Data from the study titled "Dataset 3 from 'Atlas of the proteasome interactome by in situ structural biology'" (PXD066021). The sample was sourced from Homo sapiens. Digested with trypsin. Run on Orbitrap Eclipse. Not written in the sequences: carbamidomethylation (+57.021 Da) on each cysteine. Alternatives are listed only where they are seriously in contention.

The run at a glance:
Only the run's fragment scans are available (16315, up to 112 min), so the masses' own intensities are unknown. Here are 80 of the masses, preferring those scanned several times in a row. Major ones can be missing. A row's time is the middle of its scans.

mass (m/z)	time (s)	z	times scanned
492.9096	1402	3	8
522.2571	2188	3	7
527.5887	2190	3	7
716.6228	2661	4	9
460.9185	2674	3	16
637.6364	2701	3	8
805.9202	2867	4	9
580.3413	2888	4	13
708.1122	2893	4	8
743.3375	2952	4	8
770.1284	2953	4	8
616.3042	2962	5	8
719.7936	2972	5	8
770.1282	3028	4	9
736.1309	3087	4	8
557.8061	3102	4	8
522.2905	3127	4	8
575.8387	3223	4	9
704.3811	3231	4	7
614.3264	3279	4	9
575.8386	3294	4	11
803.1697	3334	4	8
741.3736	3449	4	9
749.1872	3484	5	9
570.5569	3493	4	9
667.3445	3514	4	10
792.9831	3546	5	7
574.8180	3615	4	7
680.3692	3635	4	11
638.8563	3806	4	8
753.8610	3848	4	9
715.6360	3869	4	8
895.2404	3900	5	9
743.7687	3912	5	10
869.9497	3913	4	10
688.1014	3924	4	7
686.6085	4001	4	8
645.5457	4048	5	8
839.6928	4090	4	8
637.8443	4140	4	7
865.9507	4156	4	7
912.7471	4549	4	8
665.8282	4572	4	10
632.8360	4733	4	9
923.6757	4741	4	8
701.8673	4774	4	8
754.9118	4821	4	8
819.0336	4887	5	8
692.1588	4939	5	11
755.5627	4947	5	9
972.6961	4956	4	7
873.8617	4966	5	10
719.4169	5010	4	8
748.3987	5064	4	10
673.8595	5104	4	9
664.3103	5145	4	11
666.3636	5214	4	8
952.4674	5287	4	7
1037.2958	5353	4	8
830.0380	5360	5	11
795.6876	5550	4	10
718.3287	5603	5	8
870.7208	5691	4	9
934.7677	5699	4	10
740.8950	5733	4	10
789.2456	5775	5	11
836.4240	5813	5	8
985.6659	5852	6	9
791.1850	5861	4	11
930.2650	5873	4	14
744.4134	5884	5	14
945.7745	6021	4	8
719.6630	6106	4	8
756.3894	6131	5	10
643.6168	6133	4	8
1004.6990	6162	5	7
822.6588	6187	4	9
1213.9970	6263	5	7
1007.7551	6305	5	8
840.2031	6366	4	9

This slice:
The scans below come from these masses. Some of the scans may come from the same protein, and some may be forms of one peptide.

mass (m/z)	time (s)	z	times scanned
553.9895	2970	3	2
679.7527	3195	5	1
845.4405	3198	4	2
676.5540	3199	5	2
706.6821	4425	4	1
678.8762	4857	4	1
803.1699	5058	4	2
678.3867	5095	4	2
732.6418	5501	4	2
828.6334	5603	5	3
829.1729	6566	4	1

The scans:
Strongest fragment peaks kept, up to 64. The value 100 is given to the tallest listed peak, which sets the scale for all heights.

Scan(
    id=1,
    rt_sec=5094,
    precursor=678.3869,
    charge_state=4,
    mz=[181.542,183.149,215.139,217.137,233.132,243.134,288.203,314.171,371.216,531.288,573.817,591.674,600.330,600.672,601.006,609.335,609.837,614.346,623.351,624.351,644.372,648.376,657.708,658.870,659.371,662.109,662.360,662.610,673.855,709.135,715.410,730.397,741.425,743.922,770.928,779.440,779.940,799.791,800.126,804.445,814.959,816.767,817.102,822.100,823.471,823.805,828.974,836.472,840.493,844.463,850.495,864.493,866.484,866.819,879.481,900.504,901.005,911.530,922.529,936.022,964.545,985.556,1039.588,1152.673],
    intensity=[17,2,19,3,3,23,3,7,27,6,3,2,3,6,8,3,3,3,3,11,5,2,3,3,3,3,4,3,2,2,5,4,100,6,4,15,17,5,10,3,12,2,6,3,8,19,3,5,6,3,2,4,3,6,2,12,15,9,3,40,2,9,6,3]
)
Labelled peaks: y2 +LR at 288.203; y4 +NE at 531.288; y5 +L at 644.372; y6 +P at 741.425; y6^2 at 371.216; y7 +V at 840.493; y8 +A at 911.530; y9 +Q at 1039.588; y10 +L at 1152.673; y21^3 at 799.791; y22^3 +A at 823.471; y23^3 +E at 866.484; b2 +LE at 243.134; b3 +A at 314.171; b13^2 at 730.397; b15^2 +VL at 836.472; b16^2 +Q at 900.504; b16^3 at 600.672; b17^2 +A at 936.022; b17^3 at 624.351; b18^2 +V at 985.556; b11-NH3^2 at 609.837; b14-H2O^2 at 770.928; a2 at 215.139; b16^3 13C at 601.006; y21^3 13C at 800.126; y22^3 13C at 823.805; y23^3 13C at 866.819; b16^2 13C at 901.005
Sequences that fit:
1) LEAPLEELRALHSVLQAVPLNELR, 99%
Protein: 26S proteasome non-ATPase regulatory subunit 5 (PSMD5, Q16401)

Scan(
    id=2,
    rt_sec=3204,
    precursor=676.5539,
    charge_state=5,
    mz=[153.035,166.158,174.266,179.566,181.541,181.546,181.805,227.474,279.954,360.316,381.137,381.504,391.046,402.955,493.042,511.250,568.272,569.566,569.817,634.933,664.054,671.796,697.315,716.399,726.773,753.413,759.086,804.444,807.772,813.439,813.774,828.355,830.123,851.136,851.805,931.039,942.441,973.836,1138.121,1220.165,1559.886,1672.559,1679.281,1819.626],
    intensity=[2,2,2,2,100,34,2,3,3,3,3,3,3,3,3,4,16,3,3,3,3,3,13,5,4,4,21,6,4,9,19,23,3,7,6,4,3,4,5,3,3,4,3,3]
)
Labelled peaks: y4 at 511.250; y5 +G at 568.272; y6 +E at 697.315; y7 +M at 828.355; b19^3 at 716.399; b20^2 +Q at 1138.121; b20^3 at 759.086; b21^3 +Y at 813.439; b22^3 +L at 851.136; b21^3 13C at 813.774
Sequences that fit:
1) LPAKDIQTNVYIKHPVSLEQYLMEGSYNK, 90%
Protein: 26S proteasome non-ATPase regulatory subunit 8 (PSMD8, P48556)

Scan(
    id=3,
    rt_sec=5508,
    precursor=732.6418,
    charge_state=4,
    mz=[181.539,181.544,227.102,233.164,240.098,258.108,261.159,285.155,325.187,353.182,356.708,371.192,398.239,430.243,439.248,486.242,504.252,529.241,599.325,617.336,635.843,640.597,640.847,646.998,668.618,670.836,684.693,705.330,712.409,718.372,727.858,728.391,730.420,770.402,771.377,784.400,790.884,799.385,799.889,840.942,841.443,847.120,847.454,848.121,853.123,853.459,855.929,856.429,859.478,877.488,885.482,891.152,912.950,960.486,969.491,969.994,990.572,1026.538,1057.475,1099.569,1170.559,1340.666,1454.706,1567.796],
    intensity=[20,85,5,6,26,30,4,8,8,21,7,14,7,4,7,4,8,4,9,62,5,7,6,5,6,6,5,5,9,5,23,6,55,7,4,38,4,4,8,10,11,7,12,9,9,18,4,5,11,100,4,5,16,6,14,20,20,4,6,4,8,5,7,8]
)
Labelled peaks: y4 at 504.252; y5 +L at 617.336; y6 +L at 730.420; y7 +F at 877.488; y7^2 at 439.248; y8 +L at 990.572; y22^3 at 853.123; b2 +EQ at 258.108; b3 +L at 371.192; b14^2 at 799.385; b15^2 +L at 855.929; b16^2 +N at 912.950; b17^2 +L at 969.491; b19^2 +LF at 1099.569; y4-H2O at 486.242; y5-H2O at 599.325; y6-H2O at 712.409; y6-H2O^2 at 356.708; y7-H2O at 859.478; y7-H2O^2 at 430.243; b2-H2O at 240.098; b3-H2O at 353.182; b12-H2O^2 at 705.330; b17-H2O^2 at 960.486; parent-NH3^4 at 728.391; int PE at 227.102; int LF-CO at 233.164; int LF at 261.159; int GLN at 285.155; int LGLN at 398.239; b14^2 13C at 799.889; y22^3 13C at 853.459; b15^2 13C at 856.429; b17^2 13C at 969.994
Sequences that fit:
1) EQLPESAYMHQLLGLNLLFLLSQNR, 90%
Protein: 26S proteasome non-ATPase regulatory subunit 8 (PSMD8, P48556)

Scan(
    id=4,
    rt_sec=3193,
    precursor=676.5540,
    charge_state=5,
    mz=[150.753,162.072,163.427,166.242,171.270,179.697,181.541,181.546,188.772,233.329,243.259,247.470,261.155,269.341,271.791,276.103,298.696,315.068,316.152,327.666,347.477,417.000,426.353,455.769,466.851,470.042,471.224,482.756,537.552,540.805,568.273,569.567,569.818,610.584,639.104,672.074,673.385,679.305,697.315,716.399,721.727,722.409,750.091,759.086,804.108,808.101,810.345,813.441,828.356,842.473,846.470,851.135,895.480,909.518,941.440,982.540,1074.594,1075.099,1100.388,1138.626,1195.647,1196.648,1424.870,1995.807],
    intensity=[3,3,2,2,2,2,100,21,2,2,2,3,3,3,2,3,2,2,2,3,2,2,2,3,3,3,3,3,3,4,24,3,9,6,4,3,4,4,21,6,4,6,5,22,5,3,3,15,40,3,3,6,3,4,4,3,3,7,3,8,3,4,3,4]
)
Same precursor as scan 2 and at about the same time. The peaks in common include scan 2's b19^3, b20^3, b21^3, b22^3, y5, y6 and y7.
Labelled peaks: y2 +NK at 261.155; y5 +GSY at 568.273; y6 +E at 697.315; y7 +M at 828.356; y8 +L at 941.440; y8^2 at 471.224; b10^2 at 540.805; b16^2 at 909.518; b18^3 +SL at 673.385; b19^3 +E at 716.399; b20^3 +Q at 759.086; b21^3 +Y at 813.441; b22^3 +L at 851.135; y6-H2O at 679.305; y7-H2O at 810.345; b9-NH3^2 at 482.756
Sequences that fit:
1) LPAKDIQTNVYIKHPVSLEQYLMEGSYNK, 90%
Protein: 26S proteasome non-ATPase regulatory subunit 8 (PSMD8, P48556)

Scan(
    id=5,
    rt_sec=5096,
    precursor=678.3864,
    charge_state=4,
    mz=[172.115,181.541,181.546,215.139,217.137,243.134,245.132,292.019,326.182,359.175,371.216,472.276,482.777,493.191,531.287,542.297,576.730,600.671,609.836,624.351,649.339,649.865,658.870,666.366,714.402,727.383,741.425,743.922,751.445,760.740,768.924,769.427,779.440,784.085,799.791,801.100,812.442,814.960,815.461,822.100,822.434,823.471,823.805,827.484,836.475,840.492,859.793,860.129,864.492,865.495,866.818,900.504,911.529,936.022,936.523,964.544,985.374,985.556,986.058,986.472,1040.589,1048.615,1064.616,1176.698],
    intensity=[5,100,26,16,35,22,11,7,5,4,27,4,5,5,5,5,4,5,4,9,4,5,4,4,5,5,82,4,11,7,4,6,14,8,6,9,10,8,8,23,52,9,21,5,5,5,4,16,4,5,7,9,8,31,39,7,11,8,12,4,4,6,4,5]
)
Same precursor as scan 1 and at about the same time. The peaks in common include scan 1's b18^2, y4, y6, y6^2, y7, y8, y21^3 and y22^3.
Labelled peaks: y4 at 531.287; y6 +PL at 741.425; y6^2 at 371.216; y7 +V at 840.492; y8 +A at 911.529; y21^3 at 799.791; y22^3 +A at 823.471; b2 +LE at 243.134; b15^2 at 836.475; b16^2 +Q at 900.504; b16^3 at 600.671; b17^2 +A at 936.022; b17^3 at 624.351; b18^2 +V at 985.556; b11-NH3^2 at 609.836; a2 at 215.139; y22^3 13C at 823.805; b17^2 13C at 936.523; b18^2 13C at 986.058
Sequences that fit:
1) LEAPLEELRALHSVLQAVPLNELR, 90%
Protein: 26S proteasome non-ATPase regulatory subunit 5 (PSMD5, Q16401)

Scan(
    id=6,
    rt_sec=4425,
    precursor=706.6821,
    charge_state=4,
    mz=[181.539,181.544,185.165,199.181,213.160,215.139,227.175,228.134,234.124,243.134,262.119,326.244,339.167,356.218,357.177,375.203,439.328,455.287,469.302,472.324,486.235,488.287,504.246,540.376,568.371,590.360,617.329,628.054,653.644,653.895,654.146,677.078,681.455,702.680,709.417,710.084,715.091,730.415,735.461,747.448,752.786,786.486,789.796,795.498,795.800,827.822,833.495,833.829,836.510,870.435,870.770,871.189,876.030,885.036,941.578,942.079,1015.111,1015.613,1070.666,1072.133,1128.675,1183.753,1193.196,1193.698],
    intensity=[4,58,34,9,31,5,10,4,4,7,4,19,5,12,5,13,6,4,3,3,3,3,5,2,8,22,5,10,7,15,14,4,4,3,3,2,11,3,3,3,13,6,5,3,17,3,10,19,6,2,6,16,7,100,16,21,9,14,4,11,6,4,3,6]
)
Labelled peaks: y4 at 472.324; y9 at 1070.666; y10 +L at 1183.753; y13^2 +GTK at 735.461; y15^2 +TT at 836.510; y16^2 +P at 885.036; y16^3 at 590.360; y17^2 +L at 941.578; y17^3 at 628.054; y18^2 +F at 1015.111; y18^3 at 677.078; y19^2 +N at 1072.133; y19^3 at 715.091; y20^2 +L at 1128.675; y20^3 at 752.786; y21^2 +E at 1193.196; y21^3 at 795.800; y22^3 +L at 833.495; y23^3 +L at 871.189; y23^4 at 653.644; b2 +LV at 213.160; b3 +L at 326.244; b4 +L at 439.328; b5 +E at 568.371; b6 +L at 681.455; b7 +N at 795.498; y16-H2O^2 at 876.030; a2 at 185.165; a5 at 540.376; int LL-CO at 199.181; int LT at 215.139; int LL at 227.175; int LN at 228.134; int NF-CO at 234.124; int LE at 243.134; int NF at 262.119; int ELN-H2O at 339.167; int LLE at 356.218; int ELN at 357.177; int LNF at 375.203; int VLLE at 455.287; int LLEL at 469.302; int LNFL at 488.287; int ELNF at 504.246; y23^4 13C at 653.895; y23^4 13C2 at 654.146; y22^3 13C at 833.829; y17^2 13C at 942.079; y18^2 13C at 1015.613; y21^2 13C at 1193.698
Sequences that fit:
1) LVLLELNFLPTTGTKLTKQQLILAR, 99%
Protein: 26S proteasome non-ATPase regulatory subunit 8 (PSMD8, P48556)

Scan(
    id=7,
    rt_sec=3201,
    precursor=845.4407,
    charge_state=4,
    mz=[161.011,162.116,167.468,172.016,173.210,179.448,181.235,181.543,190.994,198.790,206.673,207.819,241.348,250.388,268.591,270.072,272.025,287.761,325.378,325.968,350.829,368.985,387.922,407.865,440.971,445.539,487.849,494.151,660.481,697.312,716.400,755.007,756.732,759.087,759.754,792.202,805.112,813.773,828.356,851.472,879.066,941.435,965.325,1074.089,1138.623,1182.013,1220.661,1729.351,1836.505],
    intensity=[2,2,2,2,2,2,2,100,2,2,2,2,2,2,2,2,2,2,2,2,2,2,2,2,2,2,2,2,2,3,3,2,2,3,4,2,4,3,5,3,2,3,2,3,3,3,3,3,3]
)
Same neutral mass as scan 4, at another charge and at about the same time. Shared peaks include scan 4's b19^3, b20^3, y6, y7 and y8.
Labelled peaks: y6 at 697.312; y7 +M at 828.356; y8 +L at 941.435; b19^2 at 1074.089; b19^3 at 716.400; b20^3 +Q at 759.087; b15-NH3^2 at 851.472
Sequences that fit:
1) LPAKDIQTNVYIKHPVSLEQYLMEGSYNK, 60%
Protein: 26S proteasome non-ATPase regulatory subunit 8 (PSMD8, P48556), if the peptide is right

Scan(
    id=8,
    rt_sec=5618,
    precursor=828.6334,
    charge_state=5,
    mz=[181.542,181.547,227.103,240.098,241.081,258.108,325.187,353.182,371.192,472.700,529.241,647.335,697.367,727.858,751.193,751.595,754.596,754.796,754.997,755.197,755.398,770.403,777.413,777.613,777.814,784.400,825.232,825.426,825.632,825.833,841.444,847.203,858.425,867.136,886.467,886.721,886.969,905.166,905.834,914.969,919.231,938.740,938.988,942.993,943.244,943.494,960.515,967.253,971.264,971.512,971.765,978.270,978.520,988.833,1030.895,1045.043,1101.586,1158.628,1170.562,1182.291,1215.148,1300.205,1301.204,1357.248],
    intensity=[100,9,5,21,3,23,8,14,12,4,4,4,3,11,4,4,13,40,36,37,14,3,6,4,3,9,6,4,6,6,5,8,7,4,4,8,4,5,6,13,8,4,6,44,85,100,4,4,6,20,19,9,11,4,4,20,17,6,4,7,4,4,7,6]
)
Compared with scan 3, the neutral mass is about 1211.59 Da heavier. Recurring here: that scan's b2 and b3. Moved by the same mass, divided by the ion's charge: scan 3's y7^2 to 1045.043 (y17^2 here).
Labelled peaks: y5 at 647.335; y6 +H at 784.400; y14^2 at 858.425; y15^2 +L at 914.969; y16^2 +L at 971.512; y17^2 +F at 1045.043; y18^2 +L at 1101.586; y20^2 +NL at 1215.148; y22^2 +GL at 1300.205; y22^3 at 867.136; y26^3 at 1030.895; y32^5 at 754.596; b2 +EQ at 258.108; b3 +L at 371.192; b2-H2O at 240.098; b2-NH3 at 241.081; b3-H2O at 353.182; parent-NH3^5 at 825.232; y32^5 13C at 754.796; y32^5 13C2 at 754.997; y32^5 13C3 at 755.197; parent-NH3^5 13C at 825.426; parent-NH3^5 13C2 at 825.632; parent-NH3^5 13C3 at 825.833
Sequences that fit:
1) EQLPESAYMHQLLGLNLLFLLSQNRVAEFHTELER, 90%
Protein: 26S proteasome non-ATPase regulatory subunit 8 (PSMD8, P48556)

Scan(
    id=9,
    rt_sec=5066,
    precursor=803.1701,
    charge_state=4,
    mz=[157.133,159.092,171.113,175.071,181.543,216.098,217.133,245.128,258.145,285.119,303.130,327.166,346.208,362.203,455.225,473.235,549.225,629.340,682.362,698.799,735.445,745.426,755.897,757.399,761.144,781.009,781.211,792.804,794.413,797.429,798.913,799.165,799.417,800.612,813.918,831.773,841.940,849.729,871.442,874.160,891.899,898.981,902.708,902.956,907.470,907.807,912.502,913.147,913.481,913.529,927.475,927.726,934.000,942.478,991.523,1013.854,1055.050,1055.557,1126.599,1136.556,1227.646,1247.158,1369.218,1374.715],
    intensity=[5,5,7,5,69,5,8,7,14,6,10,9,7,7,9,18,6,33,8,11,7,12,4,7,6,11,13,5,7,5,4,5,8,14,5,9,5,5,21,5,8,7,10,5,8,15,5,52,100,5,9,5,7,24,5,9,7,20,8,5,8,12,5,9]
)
Labelled peaks: y3 +AQK at 346.208; y5 +PW at 629.340; y6 +Q at 757.399; y7 +N at 871.442; y8 +A at 942.478; y9 +I at 1055.557; y10 +A at 1126.599; y11 +T at 1227.646; y12 +F at 1374.715; y21^3 at 799.417; y22^2 +P at 1247.158; y22^3 at 831.773; y24^2 +PF at 1369.218; y24^3 at 913.147; y27^3 +SSQ at 1013.854; b2 +GI at 171.113; b3 +S at 258.145; b5 +SQ at 473.235; b4-H2O at 327.166; b5-H2O at 455.225; parent-NH3^4 at 798.913; int SSQ-H2O at 285.119; int SSQ at 303.130; immonium W at 159.092; parent-NH3^4 13C at 799.165; y24^3 13C at 913.481
Sequences that fit:
1) GISSQPFPELHCAALKVFTAIANQPWAQK, 99%
Protein: 26S proteasome non-ATPase regulatory subunit 5 (PSMD5, Q16401)

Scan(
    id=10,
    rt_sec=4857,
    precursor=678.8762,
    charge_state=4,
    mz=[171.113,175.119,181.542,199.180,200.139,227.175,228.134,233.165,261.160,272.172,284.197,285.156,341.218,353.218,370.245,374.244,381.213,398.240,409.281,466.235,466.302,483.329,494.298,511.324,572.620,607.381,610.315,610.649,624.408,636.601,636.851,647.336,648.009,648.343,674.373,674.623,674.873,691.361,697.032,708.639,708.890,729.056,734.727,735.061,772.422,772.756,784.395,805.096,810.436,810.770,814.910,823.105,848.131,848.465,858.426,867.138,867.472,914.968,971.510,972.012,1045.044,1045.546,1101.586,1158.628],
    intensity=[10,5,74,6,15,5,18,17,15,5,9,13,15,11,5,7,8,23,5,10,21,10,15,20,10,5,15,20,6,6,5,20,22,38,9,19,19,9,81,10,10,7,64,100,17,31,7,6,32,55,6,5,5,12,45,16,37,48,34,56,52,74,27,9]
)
Relative to scan 8, the neutral mass is about 1426.65 Da lighter. Shared peaks include that scan's y5, y6, y14^2, y15^2, y16^2, y17^2, y18^2 and y22^3.
Labelled peaks: y1 +R at 175.119; y5 at 647.336; y6 +H at 784.395; y7^2 +F at 466.235; y13^2 at 814.910; y14^2 +S at 858.426; y14^3 at 572.620; y15^2 +L at 914.968; y15^3 at 610.315; y16^2 +L at 971.510; y16^3 at 648.009; y17^2 +F at 1045.044; y17^3 at 697.032; y18^2 +L at 1101.586; y18^3 at 734.727; y19^3 +L at 772.422; y20^3 +N at 810.436; y21^3 +L at 848.131; y22^3 +G at 867.138; b2 +LG at 171.113; b3 +L at 284.197; b4 +N at 398.240; b5 +L at 511.324; b6 +L at 624.408; b4-NH3 at 381.213; b5-NH3 at 494.298; b6-NH3 at 607.381; a4 at 370.245; a5 at 483.329; parent-H2O^4 at 674.373; parent-NH3^4 at 674.623; int LL-CO at 199.180; int LN-CO at 200.139; int LL at 227.175; int LN at 228.134; int LF-CO at 233.165; int LF at 261.160; int GLN at 285.156; int LNL at 341.218; int LLF at 374.244; y15^3 13C at 610.649; y16^3 13C at 648.343; parent-NH3^4 13C at 674.873; y18^3 13C at 735.061; y19^3 13C at 772.756; y20^3 13C at 810.770; y21^3 13C at 848.465; y22^3 13C at 867.472; y16^2 13C at 972.012; y17^2 13C at 1045.546
Sequences that fit:
1) LGLNLLFLLSQNRVAEFHTELER, 99%
Protein: 26S proteasome non-ATPase regulatory subunit 8 (PSMD8, P48556)

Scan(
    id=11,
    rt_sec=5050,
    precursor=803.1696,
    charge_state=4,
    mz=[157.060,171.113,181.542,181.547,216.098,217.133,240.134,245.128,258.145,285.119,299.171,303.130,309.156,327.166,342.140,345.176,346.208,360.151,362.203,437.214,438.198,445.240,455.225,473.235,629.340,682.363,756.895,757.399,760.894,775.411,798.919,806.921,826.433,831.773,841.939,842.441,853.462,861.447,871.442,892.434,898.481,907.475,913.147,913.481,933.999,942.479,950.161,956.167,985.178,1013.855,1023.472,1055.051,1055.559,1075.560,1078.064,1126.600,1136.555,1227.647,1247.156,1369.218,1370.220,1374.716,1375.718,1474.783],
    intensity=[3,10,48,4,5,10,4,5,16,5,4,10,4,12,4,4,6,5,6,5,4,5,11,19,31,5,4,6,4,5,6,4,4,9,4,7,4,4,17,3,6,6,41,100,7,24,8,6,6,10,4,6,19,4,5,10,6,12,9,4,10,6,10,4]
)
Same precursor as scan 9 and at about the same time. Recurring here: scan 9's y10, y11, y12, y22^2, y22^3, y24^2, y24^3 and y27^3.
Labelled peaks: y3 +AQK at 346.208; y5 +PW at 629.340; y6 +Q at 757.399; y7 +N at 871.442; y8 +A at 942.479; y9 +I at 1055.559; y10 +A at 1126.600; y11 +T at 1227.647; y12 +F at 1374.716; y22^2 at 1247.156; y22^3 at 831.773; y24^2 +PF at 1369.218; y24^3 at 913.147; y27^3 +SSQ at 1013.855; b2 +GI at 171.113; b3 +S at 258.145; b4 +S at 345.176; b5 +Q at 473.235; b3-H2O at 240.134; b4-H2O at 327.166; b5-H2O at 455.225; a5 at 445.240; parent-NH3^4 at 798.919; int SQ at 216.098; int PF-CO at 217.133; int PF at 245.128; int SSQ-H2O at 285.119; int IAN at 299.171; int SSQ at 303.130; y24^3 13C at 913.481; y12 13C at 1375.718
Sequences that fit:
1) GISSQPFPELHCAALKVFTAIANQPWAQK, 99%
Protein: 26S proteasome non-ATPase regulatory subunit 5 (PSMD5, Q16401)

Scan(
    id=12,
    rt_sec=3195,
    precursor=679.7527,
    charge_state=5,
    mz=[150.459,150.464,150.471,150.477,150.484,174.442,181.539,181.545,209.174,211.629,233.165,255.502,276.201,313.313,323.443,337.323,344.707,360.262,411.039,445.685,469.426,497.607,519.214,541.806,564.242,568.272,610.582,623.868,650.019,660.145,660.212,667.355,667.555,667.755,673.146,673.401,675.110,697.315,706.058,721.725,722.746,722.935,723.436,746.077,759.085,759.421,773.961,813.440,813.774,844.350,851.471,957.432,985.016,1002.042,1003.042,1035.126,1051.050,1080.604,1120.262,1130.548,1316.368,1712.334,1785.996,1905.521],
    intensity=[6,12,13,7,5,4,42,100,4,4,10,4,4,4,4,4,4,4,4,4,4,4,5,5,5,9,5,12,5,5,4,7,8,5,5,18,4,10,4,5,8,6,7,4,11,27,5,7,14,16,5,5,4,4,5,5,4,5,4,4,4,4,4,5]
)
Against scan 4, this peptide measures about 15.99 Da heavier. The peaks in common include that scan's b20^3, b21^3, y5 and y6. Shifted by that mass: that scan's y7 to 844.350, y8 to 957.432.
Labelled peaks: y5 at 568.272; y6 +E at 697.315; y7 +M(ox) at 844.350; y8 +L at 957.432; b10 at 1080.604; b20^3 at 759.085; b21^3 +Y at 813.440; b15-NH3^2 at 851.471; b20^3 13C at 759.421; b21^3 13C at 813.774
Sequences that fit:
1) LPAKDIQTNVYIKHPVSLEQYLM(ox)EGSYNK, 60%
Protein: 26S proteasome non-ATPase regulatory subunit 8 (PSMD8, P48556), if the peptide is right

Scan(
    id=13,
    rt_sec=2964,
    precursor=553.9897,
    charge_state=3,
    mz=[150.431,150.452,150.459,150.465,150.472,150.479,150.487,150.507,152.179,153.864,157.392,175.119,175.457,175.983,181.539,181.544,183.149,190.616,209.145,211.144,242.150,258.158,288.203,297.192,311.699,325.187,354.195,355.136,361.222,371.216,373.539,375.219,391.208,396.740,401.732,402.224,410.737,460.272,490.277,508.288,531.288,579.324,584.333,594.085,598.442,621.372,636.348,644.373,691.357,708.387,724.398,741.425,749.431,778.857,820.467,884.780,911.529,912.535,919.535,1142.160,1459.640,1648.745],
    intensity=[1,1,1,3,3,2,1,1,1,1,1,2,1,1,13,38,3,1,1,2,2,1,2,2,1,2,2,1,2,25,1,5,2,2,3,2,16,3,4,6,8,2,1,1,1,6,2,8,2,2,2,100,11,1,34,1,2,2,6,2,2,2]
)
Compared with scan 5, this peptide measures about 1050.57 Da lighter. The peaks in common include that scan's y4, y6, y6^2 and y8. Shifted by that mass, divided by the ion's charge: scan 5's b16^2 to 375.219 (b7^2 here), b17^2 to 410.737 (b8^2 here), b18^2 to 460.272 (b9^2 here).
Labelled peaks: y1 +R at 175.119; y2 +L at 288.203; y4 +NE at 531.288; y5 +L at 644.373; y6 +P at 741.425; y6^2 at 371.216; y8 +AV at 911.529; b5 at 508.288; b6 +L at 621.372; b7 +Q at 749.431; b7^2 at 375.219; b8 +A at 820.467; b8^2 at 410.737; b9 +V at 919.535; b9^2 at 460.272; y6-NH3 at 724.398; b4-H2O at 391.208; b5-H2O at 490.277; b8-H2O^2 at 401.732; b8-NH3^2 at 402.224; int PL-CO at 183.149; int PL at 211.144; int LQ at 242.150; int PLN at 325.187
Sequences that fit:
1) ALHSVLQAVPLNELR, 99%
Protein: 26S proteasome non-ATPase regulatory subunit 5 (PSMD5, Q16401)

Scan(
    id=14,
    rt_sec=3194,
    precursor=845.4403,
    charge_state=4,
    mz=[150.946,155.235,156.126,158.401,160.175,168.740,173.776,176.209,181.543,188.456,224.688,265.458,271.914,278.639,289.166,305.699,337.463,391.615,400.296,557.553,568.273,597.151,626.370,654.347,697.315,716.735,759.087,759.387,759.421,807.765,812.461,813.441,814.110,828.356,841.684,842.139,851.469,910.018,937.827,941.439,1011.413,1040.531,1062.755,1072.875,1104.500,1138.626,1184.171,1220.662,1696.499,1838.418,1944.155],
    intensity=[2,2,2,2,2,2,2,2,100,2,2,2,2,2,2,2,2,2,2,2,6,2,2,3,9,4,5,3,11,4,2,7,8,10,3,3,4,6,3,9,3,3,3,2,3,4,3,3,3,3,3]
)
Same neutral mass as scan 2, at another charge and at about the same time. Recurring here: that scan's b20^3, b21^3, y5, y6 and y7.
Labelled peaks: y5 at 568.273; y6 +E at 697.315; y7 +M at 828.356; y8 +L at 941.439; y9 +Y at 1104.500; b20^3 at 759.087; b21^3 +Y at 813.441; b24^3 +LME at 937.827; b15-NH3^2 at 851.469; int PVSLEQ at 654.347; b20^3 13C at 759.421
Sequences that fit:
1) LPAKDIQTNVYIKHPVSLEQYLMEGSYNK, 60%
Protein: 26S proteasome non-ATPase regulatory subunit 8 (PSMD8, P48556), if the peptide is right

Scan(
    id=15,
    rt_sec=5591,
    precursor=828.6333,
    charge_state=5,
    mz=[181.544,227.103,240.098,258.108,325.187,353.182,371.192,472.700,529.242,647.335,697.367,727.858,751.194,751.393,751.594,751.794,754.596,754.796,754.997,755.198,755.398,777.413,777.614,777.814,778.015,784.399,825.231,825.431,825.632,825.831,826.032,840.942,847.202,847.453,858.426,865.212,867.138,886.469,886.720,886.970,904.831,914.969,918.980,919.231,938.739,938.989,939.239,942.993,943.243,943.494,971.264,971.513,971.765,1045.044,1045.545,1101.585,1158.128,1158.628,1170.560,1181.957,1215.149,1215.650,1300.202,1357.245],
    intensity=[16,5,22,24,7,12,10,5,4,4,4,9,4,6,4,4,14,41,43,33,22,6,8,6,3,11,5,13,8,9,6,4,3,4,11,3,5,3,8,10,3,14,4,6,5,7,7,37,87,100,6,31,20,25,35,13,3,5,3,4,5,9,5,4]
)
The same precursor as scan 8 and at about the same time. The peaks in common include that scan's y15^2, y16^2, y17^2, y18^2, y20^2, y22^2, y22^3 and y32^5.
Labelled peaks: y5 at 647.335; y6 +H at 784.399; y14^2 at 858.426; y15^2 +L at 914.969; y16^2 +L at 971.513; y17^2 +F at 1045.044; y18^2 +L at 1101.585; y19^2 +L at 1158.128; y20^2 +N at 1215.149; y22^2 +GL at 1300.202; y22^3 at 867.138; y23^3 +L at 904.831; y32^5 at 754.596; b2 +EQ at 258.108; b3 +L at 371.192; b2-H2O at 240.098; b3-H2O at 353.182; parent-NH3^5 at 825.231; y32^5 13C at 754.796; y32^5 13C2 at 754.997; y32^5 13C3 at 755.198; parent-NH3^5 13C at 825.431; parent-NH3^5 13C2 at 825.632; parent-NH3^5 13C3 at 825.831; y17^2 13C at 1045.545; y19^2 13C at 1158.628; y20^2 13C at 1215.650
Sequences that fit:
1) EQLPESAYMHQLLGLNLLFLLSQNRVAEFHTELER, 90%
Protein: 26S proteasome non-ATPase regulatory subunit 8 (PSMD8, P48556)

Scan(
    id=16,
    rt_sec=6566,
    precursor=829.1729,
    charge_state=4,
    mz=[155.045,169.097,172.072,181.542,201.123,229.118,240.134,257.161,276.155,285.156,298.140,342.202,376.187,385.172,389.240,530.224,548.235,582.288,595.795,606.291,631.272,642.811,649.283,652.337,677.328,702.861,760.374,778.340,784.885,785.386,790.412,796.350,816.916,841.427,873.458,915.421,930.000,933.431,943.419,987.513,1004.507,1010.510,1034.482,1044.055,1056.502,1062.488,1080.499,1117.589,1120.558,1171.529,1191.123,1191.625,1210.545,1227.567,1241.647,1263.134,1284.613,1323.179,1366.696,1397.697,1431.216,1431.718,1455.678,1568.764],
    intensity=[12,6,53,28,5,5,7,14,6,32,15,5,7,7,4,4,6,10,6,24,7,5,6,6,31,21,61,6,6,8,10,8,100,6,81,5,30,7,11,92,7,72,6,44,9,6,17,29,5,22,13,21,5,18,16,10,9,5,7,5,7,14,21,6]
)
Labelled peaks: y2 +EK at 276.155; y3 +I at 389.240; y5 +GC at 606.291; y6 +A at 677.328; y7 +I at 790.412; y9 +DE at 1034.482; y10^2 +R at 595.795; y11^2 +I at 652.337; y12^2 +T at 702.861; y13^2 +D at 760.374; y14^2 +L at 816.916; y15^2 +L at 873.458; y16^2 +I at 930.000; y17^2 +D at 987.513; y18^2 +I at 1044.055; y19^2 +F at 1117.589; y20^2 +F at 1191.123; y21^2 +T at 1241.647; y22^2 +Y at 1323.179; y23^2 +S at 1366.696; y24^2 +E at 1431.216; y26^3 +PA at 1010.510; b2 +GN at 172.072; b3 +I at 285.156; b6 +PAE at 582.288; b9 +SYT at 933.431; b10 +F at 1080.499; b11 +F at 1227.567; b13 +ID at 1455.678; b14 +I at 1568.764; b2-NH3 at 155.045; b9-H2O at 915.421; b10-H2O at 1062.488; b11-NH3 at 1210.545; a3 at 257.161; int PA at 169.097; int ID-CO at 201.123; int ID at 229.118; int PAE at 298.140; int IDI at 342.202; int FID at 376.187; int PAES at 385.172; int PAESY at 548.235; int PAESYT at 649.283; y20^2 13C at 1191.625; y24^2 13C at 1431.718
Sequences that fit:
1) GNIPAESYTFFIDILLDTIRDEIAGCIEK, 99%
Protein: 26S proteasome non-ATPase regulatory subunit 8 (PSMD8, P48556)

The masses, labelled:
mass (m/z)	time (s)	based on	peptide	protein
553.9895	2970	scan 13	ALHSVLQAVPLNELR	PSMD5
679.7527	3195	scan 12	LPAKDIQTNVYIKHPVSLEQYLM(ox)EGSYNK (uncertain)	PSMD8, if the peptide is right
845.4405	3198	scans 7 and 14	LPAKDIQTNVYIKHPVSLEQYLMEGSYNK (uncertain)	PSMD8, if the peptide is right
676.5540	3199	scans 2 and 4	LPAKDIQTNVYIKHPVSLEQYLMEGSYNK	PSMD8
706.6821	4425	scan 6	LVLLELNFLPTTGTKLTKQQLILAR	PSMD8
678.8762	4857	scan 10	LGLNLLFLLSQNRVAEFHTELER	PSMD8
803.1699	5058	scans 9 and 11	GISSQPFPELHCAALKVFTAIANQPWAQK	PSMD5
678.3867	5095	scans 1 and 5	LEAPLEELRALHSVLQAVPLNELR	PSMD5
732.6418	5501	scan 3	EQLPESAYMHQLLGLNLLFLLSQNR	PSMD8
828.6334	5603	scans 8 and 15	EQLPESAYMHQLLGLNLLFLLSQNRVAEFHTELER	PSMD8
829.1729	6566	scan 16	GNIPAESYTFFIDILLDTIRDEIAGCIEK	PSMD8

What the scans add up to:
- Scans 1, 5, 9, 11 and 13: 3 peptides of 26S proteasome non-ATPase regulatory subunit 5 (PSMD5, Q16401). These scans cover residues 15-38 and 401-429 of its 504 residues.
- Scans 2, 3, 4, 6, 8, 10, 15 and 16: 6 peptides of 26S proteasome non-ATPase regulatory subunit 8 (PSMD8, P48556). These scans cover residues 121-145, 180-243 and 249-277 of its 350 residues. Scans 7, 12 and 14 may belong here too.